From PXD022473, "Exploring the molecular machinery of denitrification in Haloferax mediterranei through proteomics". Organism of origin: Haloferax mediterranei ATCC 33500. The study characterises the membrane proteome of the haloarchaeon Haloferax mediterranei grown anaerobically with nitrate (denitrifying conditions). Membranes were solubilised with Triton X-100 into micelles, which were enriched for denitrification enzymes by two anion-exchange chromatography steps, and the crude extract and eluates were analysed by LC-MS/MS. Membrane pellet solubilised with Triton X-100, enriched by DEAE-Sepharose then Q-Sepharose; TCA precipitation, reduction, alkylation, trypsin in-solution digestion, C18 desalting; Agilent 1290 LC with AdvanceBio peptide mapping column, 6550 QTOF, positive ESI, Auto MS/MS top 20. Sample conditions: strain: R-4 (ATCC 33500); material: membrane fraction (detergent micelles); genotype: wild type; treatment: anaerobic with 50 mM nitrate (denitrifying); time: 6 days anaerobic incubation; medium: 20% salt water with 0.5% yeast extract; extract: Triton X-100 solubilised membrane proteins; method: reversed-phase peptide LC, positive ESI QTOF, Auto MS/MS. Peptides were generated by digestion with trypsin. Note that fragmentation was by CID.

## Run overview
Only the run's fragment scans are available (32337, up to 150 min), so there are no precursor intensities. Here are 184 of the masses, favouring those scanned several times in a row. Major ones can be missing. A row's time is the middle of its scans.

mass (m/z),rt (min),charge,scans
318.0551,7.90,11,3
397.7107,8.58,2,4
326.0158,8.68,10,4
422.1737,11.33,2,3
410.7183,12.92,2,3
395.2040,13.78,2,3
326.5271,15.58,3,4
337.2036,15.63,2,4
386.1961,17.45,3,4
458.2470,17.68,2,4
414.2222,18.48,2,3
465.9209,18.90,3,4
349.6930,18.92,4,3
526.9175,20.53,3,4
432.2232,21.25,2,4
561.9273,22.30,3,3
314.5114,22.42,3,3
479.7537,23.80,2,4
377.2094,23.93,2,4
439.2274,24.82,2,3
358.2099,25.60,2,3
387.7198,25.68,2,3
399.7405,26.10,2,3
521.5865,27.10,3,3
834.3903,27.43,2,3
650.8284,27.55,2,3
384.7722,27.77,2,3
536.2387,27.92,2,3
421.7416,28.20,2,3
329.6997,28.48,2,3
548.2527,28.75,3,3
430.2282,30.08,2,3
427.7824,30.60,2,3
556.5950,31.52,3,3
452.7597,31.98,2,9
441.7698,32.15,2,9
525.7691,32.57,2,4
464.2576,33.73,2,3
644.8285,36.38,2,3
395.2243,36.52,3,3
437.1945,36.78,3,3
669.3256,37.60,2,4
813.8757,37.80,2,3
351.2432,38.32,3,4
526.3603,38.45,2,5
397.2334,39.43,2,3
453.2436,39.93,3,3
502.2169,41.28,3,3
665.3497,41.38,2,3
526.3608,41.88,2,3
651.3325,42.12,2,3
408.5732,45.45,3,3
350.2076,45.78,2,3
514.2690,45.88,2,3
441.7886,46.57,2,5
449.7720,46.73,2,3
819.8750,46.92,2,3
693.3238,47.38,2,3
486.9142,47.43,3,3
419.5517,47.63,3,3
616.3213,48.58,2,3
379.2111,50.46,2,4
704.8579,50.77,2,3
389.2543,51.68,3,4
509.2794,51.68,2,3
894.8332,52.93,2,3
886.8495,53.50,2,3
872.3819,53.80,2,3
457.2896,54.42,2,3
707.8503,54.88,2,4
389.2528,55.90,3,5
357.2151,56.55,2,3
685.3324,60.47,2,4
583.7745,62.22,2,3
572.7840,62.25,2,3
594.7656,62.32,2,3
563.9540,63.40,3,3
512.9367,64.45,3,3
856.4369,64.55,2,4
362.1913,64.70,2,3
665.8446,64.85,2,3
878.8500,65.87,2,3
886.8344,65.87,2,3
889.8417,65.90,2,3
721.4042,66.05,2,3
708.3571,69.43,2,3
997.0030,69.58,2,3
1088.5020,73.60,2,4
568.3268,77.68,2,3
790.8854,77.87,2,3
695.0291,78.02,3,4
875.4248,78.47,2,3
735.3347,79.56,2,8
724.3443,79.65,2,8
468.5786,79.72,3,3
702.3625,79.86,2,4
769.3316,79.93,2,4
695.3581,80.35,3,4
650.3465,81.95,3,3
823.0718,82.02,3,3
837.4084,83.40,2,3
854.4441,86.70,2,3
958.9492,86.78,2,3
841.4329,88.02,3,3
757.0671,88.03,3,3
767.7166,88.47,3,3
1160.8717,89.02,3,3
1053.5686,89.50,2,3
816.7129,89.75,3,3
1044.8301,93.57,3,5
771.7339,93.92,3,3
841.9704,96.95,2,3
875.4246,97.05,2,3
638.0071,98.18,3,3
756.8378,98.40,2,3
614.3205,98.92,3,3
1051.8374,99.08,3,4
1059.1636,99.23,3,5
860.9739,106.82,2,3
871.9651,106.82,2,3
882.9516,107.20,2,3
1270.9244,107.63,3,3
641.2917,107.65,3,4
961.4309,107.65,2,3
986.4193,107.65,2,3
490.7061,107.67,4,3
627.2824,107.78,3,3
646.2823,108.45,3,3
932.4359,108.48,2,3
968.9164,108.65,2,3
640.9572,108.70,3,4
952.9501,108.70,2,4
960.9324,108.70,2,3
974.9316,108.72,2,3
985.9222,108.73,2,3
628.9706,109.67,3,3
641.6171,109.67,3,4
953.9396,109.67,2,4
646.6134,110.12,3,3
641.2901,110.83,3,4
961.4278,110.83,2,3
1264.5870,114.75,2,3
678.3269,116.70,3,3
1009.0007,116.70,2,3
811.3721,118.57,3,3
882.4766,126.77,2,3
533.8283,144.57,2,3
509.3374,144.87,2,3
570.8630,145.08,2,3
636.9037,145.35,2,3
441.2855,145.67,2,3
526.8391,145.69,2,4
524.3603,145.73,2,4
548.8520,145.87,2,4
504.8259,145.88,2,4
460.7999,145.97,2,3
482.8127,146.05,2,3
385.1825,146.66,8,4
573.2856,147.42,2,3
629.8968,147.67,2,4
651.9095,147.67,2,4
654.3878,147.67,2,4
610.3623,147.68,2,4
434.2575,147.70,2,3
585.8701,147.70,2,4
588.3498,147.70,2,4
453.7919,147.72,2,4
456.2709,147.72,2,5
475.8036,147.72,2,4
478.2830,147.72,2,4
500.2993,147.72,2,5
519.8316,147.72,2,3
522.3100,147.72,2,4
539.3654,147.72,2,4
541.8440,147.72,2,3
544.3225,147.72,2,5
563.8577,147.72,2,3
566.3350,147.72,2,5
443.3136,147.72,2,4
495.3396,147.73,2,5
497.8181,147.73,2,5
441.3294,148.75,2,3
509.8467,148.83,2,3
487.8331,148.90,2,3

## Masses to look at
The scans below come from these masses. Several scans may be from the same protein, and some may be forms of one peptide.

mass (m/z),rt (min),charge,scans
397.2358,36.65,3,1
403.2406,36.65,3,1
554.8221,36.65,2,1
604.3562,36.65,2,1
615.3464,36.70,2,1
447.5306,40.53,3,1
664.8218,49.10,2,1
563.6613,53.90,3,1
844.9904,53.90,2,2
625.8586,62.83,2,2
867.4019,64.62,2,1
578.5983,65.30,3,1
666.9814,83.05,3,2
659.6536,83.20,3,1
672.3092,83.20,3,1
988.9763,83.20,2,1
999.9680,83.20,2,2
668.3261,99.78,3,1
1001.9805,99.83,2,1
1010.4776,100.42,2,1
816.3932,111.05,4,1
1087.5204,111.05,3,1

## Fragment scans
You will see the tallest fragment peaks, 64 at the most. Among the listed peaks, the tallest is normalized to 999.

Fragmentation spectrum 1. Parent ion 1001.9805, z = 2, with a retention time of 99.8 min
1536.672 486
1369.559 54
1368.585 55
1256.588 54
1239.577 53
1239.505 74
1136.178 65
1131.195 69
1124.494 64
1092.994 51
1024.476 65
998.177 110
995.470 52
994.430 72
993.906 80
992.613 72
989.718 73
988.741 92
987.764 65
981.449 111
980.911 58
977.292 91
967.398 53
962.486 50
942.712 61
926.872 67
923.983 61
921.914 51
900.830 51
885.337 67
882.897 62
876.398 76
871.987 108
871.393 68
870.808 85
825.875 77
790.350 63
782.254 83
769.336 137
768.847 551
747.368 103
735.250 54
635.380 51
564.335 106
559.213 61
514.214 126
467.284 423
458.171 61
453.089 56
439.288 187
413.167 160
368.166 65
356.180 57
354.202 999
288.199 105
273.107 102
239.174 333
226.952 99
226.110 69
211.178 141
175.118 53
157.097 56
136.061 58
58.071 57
Identified fragments: 175.12 -> y1, 211.18 -> a2, 239.17 -> b2, 288.20 -> y2, 354.20 -> b3, 413.17 -> internal PAED, 439.29 -> a4, 467.28 -> b4, 514.21 -> internal PAEDT, 564.34 -> b5, 635.38 -> b6, 747.37 -> y7, 768.85 -> y14++, 876.40 -> y8, 882.90 -> y16++, 962.49 -> b9-H2O, 1124.49 -> y10, 1256.59 -> b11, 1368.59 -> y12, 1536.67 -> y14
Rank 1: [Delta:H(2)C(2)]-VLDLPAEDTFESDADALR
Probability: 0.90
Protein: Large ribosomal subunit protein uL3 (rplC, I3R7Q9)

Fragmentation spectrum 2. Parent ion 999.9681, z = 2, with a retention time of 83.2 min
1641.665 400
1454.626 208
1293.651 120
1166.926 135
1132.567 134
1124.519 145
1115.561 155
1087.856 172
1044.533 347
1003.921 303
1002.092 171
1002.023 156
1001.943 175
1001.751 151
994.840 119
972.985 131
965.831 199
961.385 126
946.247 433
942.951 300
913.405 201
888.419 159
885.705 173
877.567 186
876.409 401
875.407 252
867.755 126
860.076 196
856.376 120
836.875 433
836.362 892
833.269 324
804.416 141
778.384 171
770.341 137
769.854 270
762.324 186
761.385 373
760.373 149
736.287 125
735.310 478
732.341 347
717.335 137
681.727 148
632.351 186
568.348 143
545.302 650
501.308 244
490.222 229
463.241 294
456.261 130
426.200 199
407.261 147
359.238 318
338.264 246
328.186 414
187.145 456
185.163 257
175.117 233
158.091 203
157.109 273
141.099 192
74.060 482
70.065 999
Identified fragments: 70.07 -> imm. P, 74.06 -> imm. T, 157.11 -> y1-H2O, 158.09 -> y1-NH3, 175.12 -> y1, 185.16 -> a2, 328.19 -> b3, 359.24 -> y3, 456.26 -> y4-H2O, 545.30 -> y5, 760.37 -> b7, 836.36 -> y15++, 875.41 -> b8, 876.41 -> y8, 1124.52 -> y10, 1454.63 -> b13
Rank 1: VLDLPAEDTFESDADALR + a sodium ion in place of a proton (+21.982 Da) (site open)
Probability: 0.40
Other contenders: another sequence or form (0.60)
Protein: Large ribosomal subunit protein uL3 (rplC, I3R7Q9), if the peptide is right

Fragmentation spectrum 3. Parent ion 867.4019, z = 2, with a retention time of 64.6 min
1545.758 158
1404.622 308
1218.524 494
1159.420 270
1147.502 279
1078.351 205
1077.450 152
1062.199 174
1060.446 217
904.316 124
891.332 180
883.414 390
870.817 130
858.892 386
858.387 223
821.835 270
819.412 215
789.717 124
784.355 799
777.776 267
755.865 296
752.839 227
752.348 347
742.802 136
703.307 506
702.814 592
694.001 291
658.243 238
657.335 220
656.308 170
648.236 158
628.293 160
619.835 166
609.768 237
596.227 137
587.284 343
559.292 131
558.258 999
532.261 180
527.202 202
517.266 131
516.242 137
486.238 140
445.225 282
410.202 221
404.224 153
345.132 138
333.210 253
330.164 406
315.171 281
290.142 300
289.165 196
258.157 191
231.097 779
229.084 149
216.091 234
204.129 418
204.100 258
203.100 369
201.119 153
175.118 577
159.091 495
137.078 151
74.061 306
Identified fragments: 74.06 -> a1, 159.09 -> imm. W, 175.12 -> y1, 203.10 -> a2, 231.10 -> b2, 290.14 -> y2, 330.16 -> b3, 516.24 -> b4, 587.28 -> b5, 609.77 -> y10++, 656.31 -> b6-H2O, 702.81 -> y11++, 752.35 -> y12++, 784.36 -> y6, 858.39 -> precursor-H2O++, 858.89 -> precursor-NH3++, 1147.50 -> y9, 1218.52 -> y10, 1404.62 -> y11
Rank 1: TEVWASEFHDELDR
Probability: 0.90
Protein: Large ribosomal subunit protein uL3 (rplC, I3R7Q9)

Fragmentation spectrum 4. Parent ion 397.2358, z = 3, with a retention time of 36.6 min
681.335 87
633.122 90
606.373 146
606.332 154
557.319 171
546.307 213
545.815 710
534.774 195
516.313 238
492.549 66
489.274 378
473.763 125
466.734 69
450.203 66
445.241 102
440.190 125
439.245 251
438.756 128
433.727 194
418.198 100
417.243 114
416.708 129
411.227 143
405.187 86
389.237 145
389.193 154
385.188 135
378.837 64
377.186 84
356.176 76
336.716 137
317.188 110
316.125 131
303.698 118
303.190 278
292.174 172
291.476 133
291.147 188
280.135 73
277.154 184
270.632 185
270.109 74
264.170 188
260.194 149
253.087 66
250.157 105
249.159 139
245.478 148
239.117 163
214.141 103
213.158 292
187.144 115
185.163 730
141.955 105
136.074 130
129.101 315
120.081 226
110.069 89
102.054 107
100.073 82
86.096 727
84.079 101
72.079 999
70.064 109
Identified fragments: 70.06 -> imm. P, 72.08 -> imm. V, 84.08 -> imm. K-NH3, 86.10 -> imm. L/I, 102.05 -> imm. E, 110.07 -> imm. H, 129.10 -> y1-H2O, 185.16 -> a2, 213.16 -> b2, 260.19 -> y2, 317.19 -> b6++, 389.24 -> y3, 438.76 -> y8++, 489.27 -> y9++, 545.82 -> y10++, 557.32 -> y5
Rank 1: VITHT[Dehydrated]VPAELK
Probability: 0.60
Other contenders: VIT[Dehydrated]HTVPAELK (0.25); another sequence or form (0.15)
Protein: Large ribosomal subunit protein uL3 (rplC, I3R7Q9)

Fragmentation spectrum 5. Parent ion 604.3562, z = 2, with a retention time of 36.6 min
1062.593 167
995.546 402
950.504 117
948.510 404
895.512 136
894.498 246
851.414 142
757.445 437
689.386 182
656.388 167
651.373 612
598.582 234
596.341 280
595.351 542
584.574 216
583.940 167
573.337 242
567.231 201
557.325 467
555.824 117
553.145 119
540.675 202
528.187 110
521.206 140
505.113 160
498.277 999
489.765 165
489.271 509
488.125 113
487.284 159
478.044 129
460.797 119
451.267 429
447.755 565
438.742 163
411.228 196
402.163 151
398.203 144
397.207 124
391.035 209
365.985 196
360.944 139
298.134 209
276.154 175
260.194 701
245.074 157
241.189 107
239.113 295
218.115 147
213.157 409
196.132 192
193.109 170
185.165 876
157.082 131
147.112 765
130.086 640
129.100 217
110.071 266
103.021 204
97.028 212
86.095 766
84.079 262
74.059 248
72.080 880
Identified fragments: 72.08 -> imm. V, 74.06 -> imm. T, 84.08 -> imm. K-NH3, 86.10 -> imm. L/I, 110.07 -> imm. H, 129.10 -> y1-H2O, 130.09 -> y1-NH3, 147.11 -> y1, 185.17 -> a2, 213.16 -> b2, 239.11 -> internal TH, 260.19 -> y2, 397.21 -> internal VPAE, 438.74 -> y8-H2O++, 447.76 -> y8++, 451.27 -> b4, 489.27 -> y9-H2O++, 489.77 -> y9-NH3++, 498.28 -> y9++, 557.33 -> y5, 595.35 -> precursor-H2O++, 651.37 -> b6, 656.39 -> y6, 757.45 -> y7, 894.50 -> y8, 948.51 -> b9, 995.55 -> y9
Rank 1: VITHTVPAELK
Probability: 0.99
Protein: Large ribosomal subunit protein uL3 (rplC, I3R7Q9)

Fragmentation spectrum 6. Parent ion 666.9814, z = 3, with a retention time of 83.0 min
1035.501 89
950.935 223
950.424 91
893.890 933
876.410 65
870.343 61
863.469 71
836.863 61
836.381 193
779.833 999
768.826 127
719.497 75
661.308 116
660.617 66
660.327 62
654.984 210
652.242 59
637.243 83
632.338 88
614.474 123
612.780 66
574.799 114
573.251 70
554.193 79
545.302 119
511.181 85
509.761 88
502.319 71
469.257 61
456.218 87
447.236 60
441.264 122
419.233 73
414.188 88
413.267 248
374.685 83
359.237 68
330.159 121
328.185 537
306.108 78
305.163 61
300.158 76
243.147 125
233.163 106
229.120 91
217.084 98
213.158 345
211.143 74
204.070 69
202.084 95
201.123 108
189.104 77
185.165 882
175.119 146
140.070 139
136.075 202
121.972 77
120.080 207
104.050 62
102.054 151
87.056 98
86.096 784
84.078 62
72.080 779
Identified fragments: 72.08 -> imm. V, 86.10 -> imm. L/I, 102.05 -> imm. E, 120.08 -> imm. F, 175.12 -> y1, 185.17 -> a2, 211.14 -> internal LP, 213.16 -> b2, 229.12 -> y4-NH3++, 328.19 -> b3, 359.24 -> y3, 441.26 -> b4, 545.30 -> y5, 660.33 -> y6, 661.31 -> precursor-NH3+++, 779.83 -> y14++, 836.38 -> y15++, 876.41 -> y8, 893.89 -> y16++, 950.42 -> y17++
Rank 1: VLDLPAEDTFESDADALR plus a sodium ion in place of a proton (+21.982 Da), site not determined
Probability: 0.90
Protein: Large ribosomal subunit protein uL3 (rplC, I3R7Q9)

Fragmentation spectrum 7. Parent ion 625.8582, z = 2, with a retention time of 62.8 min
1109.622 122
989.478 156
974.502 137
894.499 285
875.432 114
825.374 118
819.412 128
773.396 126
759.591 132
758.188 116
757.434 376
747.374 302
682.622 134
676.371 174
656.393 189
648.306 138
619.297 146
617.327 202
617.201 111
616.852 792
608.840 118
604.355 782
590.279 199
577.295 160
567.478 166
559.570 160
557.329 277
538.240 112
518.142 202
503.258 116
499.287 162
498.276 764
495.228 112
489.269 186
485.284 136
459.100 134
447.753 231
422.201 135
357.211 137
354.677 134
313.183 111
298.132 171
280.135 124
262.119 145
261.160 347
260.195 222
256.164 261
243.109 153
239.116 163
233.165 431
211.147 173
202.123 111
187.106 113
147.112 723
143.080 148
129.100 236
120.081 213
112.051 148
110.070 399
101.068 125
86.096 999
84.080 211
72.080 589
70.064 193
Compared with scan 5, the neutral mass is about 43.00 Da heavier. Recurring here: scan 5's y1, y2, y5, y6, y7, y8, y8++ and y9++. Moved by the same mass: that scan's b2 to 256.16.
Identified fragments: 70.06 -> imm. P, 72.08 -> imm. V, 84.08 -> imm. K-NH3, 86.10 -> imm. L/I, 110.07 -> imm. H, 129.10 -> y1-H2O, 143.08 -> b1, 147.11 -> y1, 256.16 -> b2, 260.20 -> y2, 357.21 -> b3, 447.75 -> y8++, 489.27 -> y9-H2O++, 498.28 -> y9++, 557.33 -> y5, 616.85 -> precursor-H2O++, 656.39 -> y6, 676.37 -> b6-H2O, 757.43 -> y7, 894.50 -> y8
Rank 1: [Carbamyl]-VITHTVPAELK
Probability: 0.90
Protein: Large ribosomal subunit protein uL3 (rplC, I3R7Q9)

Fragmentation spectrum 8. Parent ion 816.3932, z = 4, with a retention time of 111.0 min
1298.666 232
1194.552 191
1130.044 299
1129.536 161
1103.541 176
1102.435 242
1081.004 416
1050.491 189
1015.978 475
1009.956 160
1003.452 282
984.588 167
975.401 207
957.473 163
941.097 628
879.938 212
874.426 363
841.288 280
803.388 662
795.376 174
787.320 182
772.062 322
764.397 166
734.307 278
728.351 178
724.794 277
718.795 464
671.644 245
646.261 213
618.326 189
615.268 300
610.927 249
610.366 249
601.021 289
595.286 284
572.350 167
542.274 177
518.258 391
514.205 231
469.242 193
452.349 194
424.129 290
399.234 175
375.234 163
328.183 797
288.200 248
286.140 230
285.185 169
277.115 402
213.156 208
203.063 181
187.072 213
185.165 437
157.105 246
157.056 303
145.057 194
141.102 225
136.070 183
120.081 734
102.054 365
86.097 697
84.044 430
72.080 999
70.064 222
Identified fragments: 70.06 -> imm. P, 72.08 -> imm. V, 84.04 -> imm. E-H2O, 86.10 -> imm. L/I, 102.05 -> imm. E, 120.08 -> imm. F, 157.11 -> y1-H2O, 185.17 -> a2, 213.16 -> b2, 288.20 -> y2, 328.18 -> b3, 399.23 -> internal LRE, 518.26 -> y4, 728.35 -> y6-H2O, 803.39 -> y7, 874.43 -> y8, 1003.45 -> y9, 1015.98 -> y19++, 1129.54 -> b21++, 1130.04 -> b21++ M+1
Rank 1: VLDLPAEDTFESDADALREAVEAGEVDDLR at M+2
Probability: 0.90
Protein: Large ribosomal subunit protein uL3 (rplC, I3R7Q9)

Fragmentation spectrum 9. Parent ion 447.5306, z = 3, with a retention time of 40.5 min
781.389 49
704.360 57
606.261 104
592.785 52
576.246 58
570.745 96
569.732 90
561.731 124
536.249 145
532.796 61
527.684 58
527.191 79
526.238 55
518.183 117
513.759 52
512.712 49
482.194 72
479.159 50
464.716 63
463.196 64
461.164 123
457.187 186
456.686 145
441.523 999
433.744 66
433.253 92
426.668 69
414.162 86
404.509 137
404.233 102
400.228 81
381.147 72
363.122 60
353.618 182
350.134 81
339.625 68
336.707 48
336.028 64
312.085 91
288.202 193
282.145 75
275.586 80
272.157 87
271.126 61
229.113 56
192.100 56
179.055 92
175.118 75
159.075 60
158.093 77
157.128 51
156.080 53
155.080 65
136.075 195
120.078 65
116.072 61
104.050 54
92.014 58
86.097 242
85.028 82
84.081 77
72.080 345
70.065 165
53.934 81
Identified fragments: 72.08 -> imm. V, 86.10 -> imm. L/I, 158.09 -> y1-NH3, 175.12 -> y1, 272.16 -> a3, 282.15 -> b3-H2O, 288.20 -> y2, 404.51 -> y11+++, 441.52 -> precursor-H2O+++, 456.69 -> y8++, 512.71 -> y9-NH3++, 561.73 -> y10-H2O++, 570.75 -> y10++, 606.26 -> y11++
Rank 1: EAVEAGEVDDLR plus a potassium ion in place of a proton (+37.956 Da), site not determined
Probability: 0.30
Other contenders: another sequence or form (0.70)
Protein: Large ribosomal subunit protein uL3 (rplC, I3R7Q9), if the peptide is right

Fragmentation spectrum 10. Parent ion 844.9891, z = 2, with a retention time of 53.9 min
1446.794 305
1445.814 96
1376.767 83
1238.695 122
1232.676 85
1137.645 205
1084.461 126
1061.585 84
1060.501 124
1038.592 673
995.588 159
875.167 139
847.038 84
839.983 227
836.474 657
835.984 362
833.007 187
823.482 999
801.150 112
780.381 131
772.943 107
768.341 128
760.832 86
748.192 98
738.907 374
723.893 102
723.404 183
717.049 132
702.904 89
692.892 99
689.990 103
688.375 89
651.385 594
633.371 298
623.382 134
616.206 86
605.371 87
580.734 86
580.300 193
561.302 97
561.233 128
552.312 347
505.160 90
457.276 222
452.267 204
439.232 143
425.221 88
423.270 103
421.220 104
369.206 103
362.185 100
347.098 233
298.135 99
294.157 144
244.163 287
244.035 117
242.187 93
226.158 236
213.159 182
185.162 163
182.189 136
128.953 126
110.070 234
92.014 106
Compared with scan 5, this peptide measures about 481.27 Da heavier. Recurring here: that scan's b2 and b6. Shifted by that mass, divided by the ion's charge: scan 5's y5 to 1038.59 (y9 here), y6 to 1137.65 (y10 here), y7 to 1238.70 (y11 here), y8++ to 688.38 (y12++ here), y9++ to 738.91 (y13++ here).
Identified fragments: 110.07 -> imm. H, 185.16 -> a2, 213.16 -> b2, 244.16 -> y2, 298.14 -> internal PAE, 457.28 -> y4, 552.31 -> b5, 623.38 -> a6, 633.37 -> b6-H2O, 651.39 -> b6, 688.38 -> y12++, 723.40 -> b13++, 738.91 -> y13++, 835.98 -> precursor-H2O++, 836.47 -> precursor-NH3++, 1038.59 -> y9, 1061.59 -> b10, 1137.65 -> y10, 1232.68 -> b11, 1238.70 -> y11, 1445.81 -> b13
Rank 1: VITHTVPAELK[Carbamyl]NVPK
Probability: 0.90
Protein: Large ribosomal subunit protein uL3 (rplC, I3R7Q9)

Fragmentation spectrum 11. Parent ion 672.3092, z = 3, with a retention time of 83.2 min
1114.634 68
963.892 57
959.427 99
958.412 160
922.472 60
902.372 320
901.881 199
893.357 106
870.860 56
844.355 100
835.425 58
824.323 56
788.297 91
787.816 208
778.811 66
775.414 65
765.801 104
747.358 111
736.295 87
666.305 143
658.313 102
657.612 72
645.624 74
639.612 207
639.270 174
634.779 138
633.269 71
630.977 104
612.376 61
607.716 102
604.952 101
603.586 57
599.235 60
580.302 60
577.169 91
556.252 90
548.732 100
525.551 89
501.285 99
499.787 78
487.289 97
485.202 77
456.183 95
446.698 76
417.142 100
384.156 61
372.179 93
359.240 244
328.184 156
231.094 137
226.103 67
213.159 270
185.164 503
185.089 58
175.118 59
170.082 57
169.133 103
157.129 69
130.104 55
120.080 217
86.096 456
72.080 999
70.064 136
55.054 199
Identified fragments: 70.06 -> imm. P, 72.08 -> imm. V, 86.10 -> imm. L/I, 120.08 -> imm. F, 175.12 -> y1, 185.16 -> a2, 213.16 -> b2, 328.18 -> b3, 359.24 -> y3, 747.36 -> y7, 778.81 -> y14-H2O++, 787.82 -> y14++, 844.36 -> y15++, 893.36 -> y16-NH3++, 958.41 -> y17++
Rank 1: VLDLPAEDTFESDADALR and a potassium ion in place of a proton (+37.956 Da), position not fixed by the fragments
Probability: 0.40
Other contenders: another sequence or form (0.60)
Protein: Large ribosomal subunit protein uL3 (rplC, I3R7Q9), if the peptide is right

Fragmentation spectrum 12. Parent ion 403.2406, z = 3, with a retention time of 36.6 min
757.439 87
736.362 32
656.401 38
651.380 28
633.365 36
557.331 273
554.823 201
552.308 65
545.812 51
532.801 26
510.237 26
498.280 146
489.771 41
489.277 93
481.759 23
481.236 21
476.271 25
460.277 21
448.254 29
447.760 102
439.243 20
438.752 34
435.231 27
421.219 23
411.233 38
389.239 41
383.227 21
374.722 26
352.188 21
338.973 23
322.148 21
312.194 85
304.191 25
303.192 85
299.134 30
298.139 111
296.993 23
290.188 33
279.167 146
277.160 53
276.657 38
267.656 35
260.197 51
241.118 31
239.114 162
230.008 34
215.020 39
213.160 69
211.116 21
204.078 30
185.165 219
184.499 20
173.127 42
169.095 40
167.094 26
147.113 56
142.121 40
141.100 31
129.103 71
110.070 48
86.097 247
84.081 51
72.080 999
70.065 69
Same neutral mass as scan 5, at another charge and at about the same time. Recurring here: scan 5's b6, y1, y2, y5, y6, y7, y8++ and y9++.
Identified fragments: 70.07 -> imm. P, 72.08 -> imm. V, 84.08 -> imm. K-NH3, 86.10 -> imm. L/I, 110.07 -> imm. H, 129.10 -> y1-H2O, 147.11 -> y1, 169.10 -> internal PA, 185.17 -> a2, 213.16 -> b2, 239.11 -> internal TH, 260.20 -> y2, 267.66 -> b5-H2O++, 276.66 -> b5++, 279.17 -> y5++, 298.14 -> internal PAE, 374.72 -> b7++, 389.24 -> y3, 438.75 -> y8-H2O++, 439.24 -> y8-NH3++, 447.76 -> y8++, 460.28 -> y4, 489.28 -> y9-H2O++, 489.77 -> y9-NH3++, 498.28 -> y9++, 545.81 -> y10-H2O++, 552.31 -> b5, 554.82 -> y10++, 557.33 -> y5, 633.37 -> b6-H2O, 651.38 -> b6, 656.40 -> y6, 757.44 -> y7
Rank 1: VITHTVPAELK
Probability: 0.99
Protein: Large ribosomal subunit protein uL3 (rplC, I3R7Q9)

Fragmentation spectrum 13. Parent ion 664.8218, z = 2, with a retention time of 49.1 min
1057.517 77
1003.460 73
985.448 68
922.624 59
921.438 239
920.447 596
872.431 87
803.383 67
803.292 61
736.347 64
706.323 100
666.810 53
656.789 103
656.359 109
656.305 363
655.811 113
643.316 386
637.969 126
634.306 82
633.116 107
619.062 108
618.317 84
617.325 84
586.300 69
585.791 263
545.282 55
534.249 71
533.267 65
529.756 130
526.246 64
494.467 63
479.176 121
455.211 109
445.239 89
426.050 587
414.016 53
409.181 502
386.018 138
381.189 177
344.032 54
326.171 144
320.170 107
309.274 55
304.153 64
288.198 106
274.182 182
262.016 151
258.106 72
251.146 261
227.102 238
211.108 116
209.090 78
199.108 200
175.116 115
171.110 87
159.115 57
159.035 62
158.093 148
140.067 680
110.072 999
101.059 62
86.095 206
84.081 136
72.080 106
Identified fragments: 72.08 -> imm. V, 86.10 -> imm. L/I, 158.09 -> y1-NH3, 175.12 -> y1, 199.11 -> a2, 209.09 -> b2-H2O, 227.10 -> b2, 258.11 -> internal EAG, 288.20 -> y2, 326.17 -> b3, 455.21 -> b4, 526.25 -> b5, 617.33 -> y5, 655.81 -> precursor-H2O++, 656.31 -> precursor-NH3++, 803.38 -> y7, 985.45 -> y9-H2O, 1003.46 -> y9
Rank 1: [Delta:H(2)C(2)]-EAVEAGEVDDLR
Probability: 0.85
Other contenders: another sequence or form (0.15)
Protein: Large ribosomal subunit protein uL3 (rplC, I3R7Q9)

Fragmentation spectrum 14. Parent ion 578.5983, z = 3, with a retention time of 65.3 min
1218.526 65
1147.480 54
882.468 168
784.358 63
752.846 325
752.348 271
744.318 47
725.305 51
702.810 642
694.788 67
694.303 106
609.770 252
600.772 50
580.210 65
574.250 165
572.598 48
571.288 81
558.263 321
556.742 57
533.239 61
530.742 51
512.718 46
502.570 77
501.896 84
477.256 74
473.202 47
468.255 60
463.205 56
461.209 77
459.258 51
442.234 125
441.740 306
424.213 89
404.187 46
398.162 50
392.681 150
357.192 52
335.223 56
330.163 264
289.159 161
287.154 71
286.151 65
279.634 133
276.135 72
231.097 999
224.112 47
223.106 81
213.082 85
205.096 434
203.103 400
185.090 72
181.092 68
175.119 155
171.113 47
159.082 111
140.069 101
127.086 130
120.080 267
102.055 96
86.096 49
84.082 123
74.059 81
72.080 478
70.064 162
The same neutral mass as scan 3, in a different charge state. Shared peaks include that scan's b3, y1, y6, y9, y10, y10++, y11++ and y12++.
Identified fragments: 72.08 -> imm. V, 74.06 -> a1, 86.10 -> imm. L/I, 102.06 -> imm. E, 120.08 -> imm. F, 175.12 -> y1, 203.10 -> a2, 231.10 -> b2, 286.15 -> internal VW, 330.16 -> b3, 357.19 -> internal VWA, 392.68 -> y6++, 501.90 -> y12+++, 530.74 -> y8++, 572.60 -> precursor-H2O+++, 574.25 -> y9++, 600.77 -> y10-H2O++, 609.77 -> y10++, 694.30 -> y11-NH3++, 702.81 -> y11++, 752.35 -> y12++, 752.85 -> y12++ M+1, 784.36 -> y6, 1147.48 -> y9, 1218.53 -> y10
Rank 1: TEVWASEFHDELDR
Probability: 0.99
Protein: Large ribosomal subunit protein uL3 (rplC, I3R7Q9)

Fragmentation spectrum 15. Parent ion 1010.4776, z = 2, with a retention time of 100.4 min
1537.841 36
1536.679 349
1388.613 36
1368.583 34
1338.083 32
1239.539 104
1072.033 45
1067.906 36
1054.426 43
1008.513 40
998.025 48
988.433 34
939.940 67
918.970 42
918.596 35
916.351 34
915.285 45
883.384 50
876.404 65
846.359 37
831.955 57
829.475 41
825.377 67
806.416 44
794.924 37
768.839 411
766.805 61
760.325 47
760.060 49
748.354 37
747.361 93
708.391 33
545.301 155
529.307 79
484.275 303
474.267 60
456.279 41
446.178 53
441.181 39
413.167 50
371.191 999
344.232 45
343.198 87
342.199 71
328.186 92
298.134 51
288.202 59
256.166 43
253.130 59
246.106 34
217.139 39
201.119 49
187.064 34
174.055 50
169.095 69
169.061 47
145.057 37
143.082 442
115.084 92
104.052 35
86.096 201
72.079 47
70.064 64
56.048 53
Compared with scan 1, this peptide measures about 16.99 Da heavier. The peaks in common include that scan's y2, y7, y8, y12, y14 and y14++. Shifted by that mass: scan 1's b2 to 256.17, b3 to 371.19, b4 to 484.28.
Identified fragments: 70.06 -> imm. P, 72.08 -> imm. V, 86.10 -> imm. L/I, 143.08 -> b1, 169.10 -> internal PA, 256.17 -> b2, 288.20 -> y2, 342.20 -> internal LDL, 343.20 -> a3, 371.19 -> b3, 413.17 -> internal PAED, 456.28 -> a4, 474.27 -> y4, 484.28 -> b4, 545.30 -> y5, 747.36 -> y7, 760.33 -> y14-NH3++, 768.84 -> y14++, 825.38 -> y15++, 876.40 -> y8, 1239.54 -> y11, 1368.58 -> y12, 1536.68 -> y14
Rank 1: [Carbamyl]-VLDLPAEDTFESDADALR
Probability: 0.90
Protein: Large ribosomal subunit protein uL3 (rplC, I3R7Q9)

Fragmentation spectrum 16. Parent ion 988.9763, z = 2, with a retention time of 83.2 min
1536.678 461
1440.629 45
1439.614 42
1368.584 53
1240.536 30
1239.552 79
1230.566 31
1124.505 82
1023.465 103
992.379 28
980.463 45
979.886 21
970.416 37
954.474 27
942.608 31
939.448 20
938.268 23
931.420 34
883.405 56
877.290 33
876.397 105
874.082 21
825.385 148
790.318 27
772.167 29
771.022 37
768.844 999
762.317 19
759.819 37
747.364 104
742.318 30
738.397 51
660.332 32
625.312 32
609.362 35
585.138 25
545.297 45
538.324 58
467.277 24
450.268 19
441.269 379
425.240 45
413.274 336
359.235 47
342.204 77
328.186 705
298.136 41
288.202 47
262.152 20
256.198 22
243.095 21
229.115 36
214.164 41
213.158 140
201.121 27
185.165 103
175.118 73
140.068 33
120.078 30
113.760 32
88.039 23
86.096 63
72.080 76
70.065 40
Against scan 6, the neutral mass is about 21.98 Da lighter. Recurring here: that scan's b2, b3, b4, y1, y3, y5, y6 and y8. Shifted by that mass, divided by the ion's charge: scan 6's y14++ to 768.84, y15++ to 825.39, y17++ to 939.45.
Identified fragments: 70.07 -> imm. P, 72.08 -> imm. V, 86.10 -> imm. L/I, 88.04 -> imm. D, 120.08 -> imm. F, 175.12 -> y1, 185.17 -> a2, 201.12 -> internal LD-CO, 213.16 -> b2, 214.16 -> b2 M+1, 229.12 -> internal LD, 288.20 -> y2, 328.19 -> b3, 342.20 -> internal LDL, 359.24 -> y3, 413.27 -> a4, 441.27 -> b4, 538.32 -> b5, 545.30 -> y5, 609.36 -> b6, 660.33 -> y6, 738.40 -> b7, 747.36 -> y7, 768.84 -> y14++, 825.39 -> y15++, 876.40 -> y8, 939.45 -> y17++, 954.47 -> b9, 980.46 -> precursor-NH3++, 1023.47 -> y9, 1124.51 -> y10, 1230.57 -> b11, 1239.55 -> y11, 1368.58 -> y12, 1439.61 -> y13, 1440.63 -> y13 M+1, 1536.68 -> y14
Rank 1: VLDLPAEDTFESDADALR
Probability: 0.99
Protein: Large ribosomal subunit protein uL3 (rplC, I3R7Q9)

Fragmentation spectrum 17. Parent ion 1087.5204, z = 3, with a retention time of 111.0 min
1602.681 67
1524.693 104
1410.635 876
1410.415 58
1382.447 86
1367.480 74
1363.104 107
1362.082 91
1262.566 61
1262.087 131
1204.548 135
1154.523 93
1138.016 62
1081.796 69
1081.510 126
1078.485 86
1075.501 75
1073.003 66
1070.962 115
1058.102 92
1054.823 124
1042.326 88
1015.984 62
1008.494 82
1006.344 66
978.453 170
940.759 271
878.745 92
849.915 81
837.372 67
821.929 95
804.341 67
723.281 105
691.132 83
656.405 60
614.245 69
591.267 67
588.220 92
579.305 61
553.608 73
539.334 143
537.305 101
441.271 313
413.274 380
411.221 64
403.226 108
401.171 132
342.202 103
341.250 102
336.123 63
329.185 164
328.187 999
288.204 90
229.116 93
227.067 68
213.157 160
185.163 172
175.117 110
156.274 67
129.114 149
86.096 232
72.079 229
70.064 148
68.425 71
Compared with scan 16, this peptide measures about 1283.60 Da heavier. Shared peaks include scan 16's b2, b3, b4, y1 and y2. Moved by the same mass, divided by the ion's charge: scan 16's y14++ to 1410.64 (y26++ here).
Identified fragments: 70.06 -> imm. P, 72.08 -> imm. V, 86.10 -> imm. L/I, 129.11 -> imm. R, 175.12 -> y1, 185.16 -> a2, 213.16 -> b2, 229.12 -> internal LD, 288.20 -> y2, 328.19 -> b3, 342.20 -> internal LDL, 403.23 -> y3, 411.22 -> internal LPAE, 413.27 -> a4, 441.27 -> b4, 821.93 -> y15++, 978.45 -> y27+++, 1015.98 -> y19++, 1081.51 -> precursor-H2O+++, 1204.55 -> y22++, 1262.09 -> y23++, 1410.64 -> y26++, 1524.69 -> y28++
Rank 1: VLDLPAEDTFESDADALREAVEAGEVDDLR
Probability: 0.90
Protein: Large ribosomal subunit protein uL3 (rplC, I3R7Q9)

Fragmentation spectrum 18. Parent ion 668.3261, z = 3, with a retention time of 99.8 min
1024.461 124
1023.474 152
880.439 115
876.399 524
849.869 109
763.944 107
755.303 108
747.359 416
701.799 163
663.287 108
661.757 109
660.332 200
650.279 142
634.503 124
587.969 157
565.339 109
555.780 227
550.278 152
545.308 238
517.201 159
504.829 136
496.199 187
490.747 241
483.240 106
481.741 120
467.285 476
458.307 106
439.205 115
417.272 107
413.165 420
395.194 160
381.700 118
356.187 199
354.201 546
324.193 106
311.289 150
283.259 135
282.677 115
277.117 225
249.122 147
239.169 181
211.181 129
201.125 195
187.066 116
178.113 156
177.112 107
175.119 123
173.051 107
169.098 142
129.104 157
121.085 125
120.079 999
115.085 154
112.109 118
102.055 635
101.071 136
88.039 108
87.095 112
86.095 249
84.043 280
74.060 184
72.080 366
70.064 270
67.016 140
Identified fragments: 70.06 -> imm. P, 72.08 -> imm. V, 74.06 -> imm. T, 84.04 -> imm. E-H2O, 86.10 -> imm. L/I, 88.04 -> imm. D, 102.06 -> imm. E, 120.08 -> imm. F, 121.09 -> imm. F M+1, 175.12 -> y1, 211.18 -> a2, 354.20 -> b3, 413.17 -> internal PAED, 467.29 -> b4, 545.31 -> y5, 660.33 -> y6, 747.36 -> y7, 876.40 -> y8, 1023.47 -> y9
Rank 1: [Delta:H(2)C(2)]-VLDLPAEDTFESDADALR
Probability: 0.40
Other contenders: another sequence or form (0.60)
Protein: Large ribosomal subunit protein uL3 (rplC, I3R7Q9), if the peptide is right

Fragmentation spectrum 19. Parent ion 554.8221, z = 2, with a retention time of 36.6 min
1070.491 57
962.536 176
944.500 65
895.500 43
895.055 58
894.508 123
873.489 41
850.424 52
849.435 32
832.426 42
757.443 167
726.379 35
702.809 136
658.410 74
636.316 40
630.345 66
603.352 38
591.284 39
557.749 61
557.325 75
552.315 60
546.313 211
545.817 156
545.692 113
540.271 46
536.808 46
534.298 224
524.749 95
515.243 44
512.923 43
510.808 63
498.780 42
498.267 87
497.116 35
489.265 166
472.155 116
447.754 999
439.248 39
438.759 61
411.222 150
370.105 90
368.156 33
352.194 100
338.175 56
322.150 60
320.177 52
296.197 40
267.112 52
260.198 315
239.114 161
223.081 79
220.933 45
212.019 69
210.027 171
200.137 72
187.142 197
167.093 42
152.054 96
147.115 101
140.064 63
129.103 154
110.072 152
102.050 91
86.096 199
Relative to scan 5, the neutral mass is about 99.07 Da lighter. The peaks in common include scan 5's y1, y2, y5, y7, y8 and y8++. Shifted by that mass: that scan's b4 to 352.19 (b3 here), b6 to 552.32 (b5 here), b9 to 849.44 (b8 here).
Identified fragments: 86.10 -> imm. L/I, 110.07 -> imm. H, 129.10 -> y1-H2O, 147.12 -> y1, 187.14 -> a2, 239.11 -> internal TH, 260.20 -> y2, 352.19 -> b3, 411.22 -> internal PAEL, 438.76 -> y8-H2O++, 439.25 -> y8-NH3++, 447.75 -> y8++, 489.27 -> y9-H2O++, 534.30 -> b5-H2O, 545.82 -> precursor-H2O++, 546.31 -> precursor-NH3++, 552.32 -> b5, 557.33 -> y5, 757.44 -> y7, 849.44 -> b8, 894.51 -> y8, 962.54 -> b9
Rank 1: ITHTVPAELK
Probability: 0.95
Protein: Large ribosomal subunit protein uL3 (rplC, I3R7Q9)

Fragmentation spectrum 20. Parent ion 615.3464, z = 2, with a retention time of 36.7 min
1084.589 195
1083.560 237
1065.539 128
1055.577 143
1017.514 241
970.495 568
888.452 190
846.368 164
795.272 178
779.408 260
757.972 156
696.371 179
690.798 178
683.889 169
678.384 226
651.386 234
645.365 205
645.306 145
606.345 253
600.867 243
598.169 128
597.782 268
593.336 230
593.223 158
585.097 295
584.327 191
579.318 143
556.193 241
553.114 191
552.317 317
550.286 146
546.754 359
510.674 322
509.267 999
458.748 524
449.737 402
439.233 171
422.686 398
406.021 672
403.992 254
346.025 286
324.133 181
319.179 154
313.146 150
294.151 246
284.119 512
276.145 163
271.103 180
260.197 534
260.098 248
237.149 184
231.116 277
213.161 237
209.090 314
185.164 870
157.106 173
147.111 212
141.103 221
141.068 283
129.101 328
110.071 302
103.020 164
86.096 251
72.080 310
Against scan 12, the neutral mass is about 21.98 Da heavier. The peaks in common include scan 12's b2, b5, b6, y1 and y2. Moved by the same mass, divided by the ion's charge: that scan's y5 to 579.32, y6 to 678.38, y8++ to 458.75, y9++ to 509.27.
Identified fragments: 72.08 -> imm. V, 86.10 -> imm. L/I, 110.07 -> imm. H, 129.10 -> y1-H2O, 147.11 -> y1, 185.16 -> a2, 213.16 -> b2, 260.20 -> y2, 439.23 -> internal THTV, 449.74 -> y8-H2O++, 458.75 -> y8++, 509.27 -> y9++, 552.32 -> b5, 579.32 -> y5, 606.35 -> precursor-H2O++, 651.39 -> b6, 678.38 -> y6, 970.50 -> b9, 1017.51 -> y9, 1083.56 -> b10
Rank 1: VITHTVPAELK with a sodium ion in place of a proton (+21.982 Da); the site is not settled
Probability: 0.90
Protein: Large ribosomal subunit protein uL3 (rplC, I3R7Q9)

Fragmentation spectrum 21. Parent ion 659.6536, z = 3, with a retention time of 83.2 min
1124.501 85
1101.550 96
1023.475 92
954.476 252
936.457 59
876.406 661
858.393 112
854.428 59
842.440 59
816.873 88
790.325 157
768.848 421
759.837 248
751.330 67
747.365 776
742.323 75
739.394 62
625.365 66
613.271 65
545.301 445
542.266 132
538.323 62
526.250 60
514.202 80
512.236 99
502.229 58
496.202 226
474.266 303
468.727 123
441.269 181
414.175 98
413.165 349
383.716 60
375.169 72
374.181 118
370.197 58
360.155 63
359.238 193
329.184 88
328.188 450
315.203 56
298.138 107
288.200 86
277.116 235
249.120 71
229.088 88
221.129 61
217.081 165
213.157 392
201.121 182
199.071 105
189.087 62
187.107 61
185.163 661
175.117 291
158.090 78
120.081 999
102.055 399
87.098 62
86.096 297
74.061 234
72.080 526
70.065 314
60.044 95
Same neutral mass as scan 16, in a different charge state and at about the same time. The peaks in common include scan 16's y2, y3, y5, y7, y8, y9, y10 and y14++.
Identified fragments: 60.04 -> imm. S, 70.07 -> imm. P, 72.08 -> imm. V, 74.06 -> imm. T, 86.10 -> imm. L/I, 102.06 -> imm. E, 120.08 -> imm. F, 158.09 -> y1-NH3, 175.12 -> y1, 185.16 -> a2, 189.09 -> internal DT-CO, 199.07 -> internal DT-H2O, 213.16 -> b2, 217.08 -> internal DT, 221.13 -> internal TF-CO, 249.12 -> internal TF, 277.12 -> internal FE, 288.20 -> y2, 298.14 -> internal PAE, 328.19 -> b3, 359.24 -> y3, 374.18 -> y7++, 413.17 -> internal PAED, 441.27 -> b4, 474.27 -> y4, 512.24 -> y9++, 538.32 -> b5, 545.30 -> y5, 747.37 -> y7, 759.84 -> y14-H2O++, 768.85 -> y14++, 816.87 -> y15-NH3++, 858.39 -> y8-H2O, 876.41 -> y8, 936.46 -> b9-H2O, 954.48 -> b9, 1023.48 -> y9, 1101.55 -> b10, 1124.50 -> y10
Rank 1: VLDLPAEDTFESDADALR
Probability: 0.99
Protein: Large ribosomal subunit protein uL3 (rplC, I3R7Q9)

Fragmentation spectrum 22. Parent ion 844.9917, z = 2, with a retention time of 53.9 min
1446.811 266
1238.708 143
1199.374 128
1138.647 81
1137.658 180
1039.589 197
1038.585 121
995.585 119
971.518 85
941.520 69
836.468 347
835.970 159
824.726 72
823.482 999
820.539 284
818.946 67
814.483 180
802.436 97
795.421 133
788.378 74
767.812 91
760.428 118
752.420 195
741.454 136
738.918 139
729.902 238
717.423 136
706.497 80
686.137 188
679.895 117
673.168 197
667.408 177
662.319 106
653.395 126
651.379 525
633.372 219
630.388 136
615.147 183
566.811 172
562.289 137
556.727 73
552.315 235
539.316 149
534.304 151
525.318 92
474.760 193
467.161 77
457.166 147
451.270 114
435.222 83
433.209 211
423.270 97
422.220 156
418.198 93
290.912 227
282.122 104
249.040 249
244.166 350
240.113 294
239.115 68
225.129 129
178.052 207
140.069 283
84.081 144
Identified fragments: 84.08 -> imm. K-NH3, 244.17 -> y2, 423.27 -> a4, 451.27 -> b4, 474.76 -> b9++, 534.30 -> b5-H2O, 552.32 -> b5, 633.37 -> b6-H2O, 651.38 -> b6, 729.90 -> y13-H2O++, 738.92 -> y13++, 741.45 -> y6, 835.97 -> precursor-H2O++, 836.47 -> precursor-NH3++, 1038.59 -> y9, 1137.66 -> y10, 1238.71 -> y11
Rank 1: VITHTVPAELK[Carbamyl]NVPK
Probability: 0.40
Other contenders: another sequence or form (0.60)
Protein: Large ribosomal subunit protein uL3 (rplC, I3R7Q9), if the peptide is right

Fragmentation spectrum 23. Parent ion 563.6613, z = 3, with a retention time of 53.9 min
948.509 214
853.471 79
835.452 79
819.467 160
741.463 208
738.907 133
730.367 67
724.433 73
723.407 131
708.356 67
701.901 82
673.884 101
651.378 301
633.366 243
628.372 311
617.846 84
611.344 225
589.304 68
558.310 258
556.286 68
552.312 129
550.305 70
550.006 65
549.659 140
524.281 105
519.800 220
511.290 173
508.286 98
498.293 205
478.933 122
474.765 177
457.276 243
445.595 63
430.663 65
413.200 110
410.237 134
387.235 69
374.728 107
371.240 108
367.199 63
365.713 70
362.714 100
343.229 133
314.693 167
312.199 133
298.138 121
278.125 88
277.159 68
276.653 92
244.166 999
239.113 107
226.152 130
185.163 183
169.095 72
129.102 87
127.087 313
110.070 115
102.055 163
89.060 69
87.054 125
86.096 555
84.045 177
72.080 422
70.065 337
Same neutral mass as scan 10, in a different charge state and at about the same time. Shared peaks include scan 10's b5, b6, b13++, y2, y4 and y13++.
Identified fragments: 70.07 -> imm. P, 72.08 -> imm. V, 84.05 -> imm. E-H2O, 86.10 -> imm. L/I, 87.05 -> imm. N, 102.06 -> imm. E, 110.07 -> imm. H, 129.10 -> y1-H2O, 169.10 -> internal PA, 185.16 -> a2, 226.15 -> y2-H2O, 239.11 -> internal TH, 244.17 -> y2, 298.14 -> internal PAE, 314.69 -> y5++, 343.23 -> y3, 365.71 -> b7-H2O++, 371.24 -> y6++, 374.73 -> b7++, 410.24 -> b8++, 457.28 -> y4, 474.77 -> b9++, 511.29 -> y9-NH3++, 519.80 -> y9++, 552.31 -> b5, 611.34 -> y5-NH3, 628.37 -> y5, 633.37 -> b6-H2O, 651.38 -> b6, 673.88 -> b12++, 723.41 -> b13++, 724.43 -> y6-NH3, 738.91 -> y13++, 741.46 -> y6, 819.47 -> b8, 853.47 -> y7-NH3, 948.51 -> b9
Rank 1: VITHTVPAELK[Carbamyl]NVPK
Probability: 0.90
Protein: Large ribosomal subunit protein uL3 (rplC, I3R7Q9)

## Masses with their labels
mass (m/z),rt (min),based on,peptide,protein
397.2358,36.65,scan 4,VITHT[Dehydrated]VPAELK (site uncertain),rplC
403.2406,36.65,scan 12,VITHTVPAELK,rplC
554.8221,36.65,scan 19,ITHTVPAELK,rplC
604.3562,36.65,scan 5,VITHTVPAELK,rplC
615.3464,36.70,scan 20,VITHTVPAELK with a sodium ion in place of a proton (+21.982 Da) (unlocalised),rplC
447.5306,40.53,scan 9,"EAVEAGEVDDLR and a potassium ion in place of a proton (+37.956 Da), position not fixed by the fragments (only a guess)","rplC, if the peptide is right"
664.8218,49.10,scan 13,[Delta:H(2)C(2)]-EAVEAGEVDDLR,rplC
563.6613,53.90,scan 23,VITHTVPAELK[Carbamyl]NVPK,rplC
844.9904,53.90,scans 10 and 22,VITHTVPAELK[Carbamyl]NVPK,rplC
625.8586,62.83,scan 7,[Carbamyl]-VITHTVPAELK,rplC
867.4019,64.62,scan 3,TEVWASEFHDELDR,rplC
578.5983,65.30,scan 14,TEVWASEFHDELDR,rplC
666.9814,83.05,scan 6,"VLDLPAEDTFESDADALR, carrying a sodium ion in place of a proton (+21.982 Da) at an undetermined site",rplC
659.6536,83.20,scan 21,VLDLPAEDTFESDADALR,rplC
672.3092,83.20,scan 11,"VLDLPAEDTFESDADALR, carrying a potassium ion in place of a proton (+37.956 Da) at an undetermined site (only a guess)","rplC, if the peptide is right"
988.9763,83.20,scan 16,VLDLPAEDTFESDADALR,rplC
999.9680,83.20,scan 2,VLDLPAEDTFESDADALR + a sodium ion in place of a proton (+21.982 Da) (site open) (only a guess),"rplC, if the peptide is right"
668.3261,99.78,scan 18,[Delta:H(2)C(2)]-VLDLPAEDTFESDADALR (only a guess),"rplC, if the peptide is right"
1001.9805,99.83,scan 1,[Delta:H(2)C(2)]-VLDLPAEDTFESDADALR,rplC
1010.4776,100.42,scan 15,[Carbamyl]-VLDLPAEDTFESDADALR,rplC
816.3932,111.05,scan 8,VLDLPAEDTFESDADALREAVEAGEVDDLR at M+2,rplC
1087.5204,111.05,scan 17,VLDLPAEDTFESDADALREAVEAGEVDDLR,rplC

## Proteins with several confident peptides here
- Scans 1, 3, 4, 5, 6, 7, 8, 10, 12, 13, 14, 15, 16, 17, 19, 20, 21 and 23: 7 peptides of Large ribosomal subunit protein uL3 (rplC, I3R7Q9). These scans cover residues 99-157 of its 338 residues. Scans 2, 9, 11, 18 and 22 may belong here too.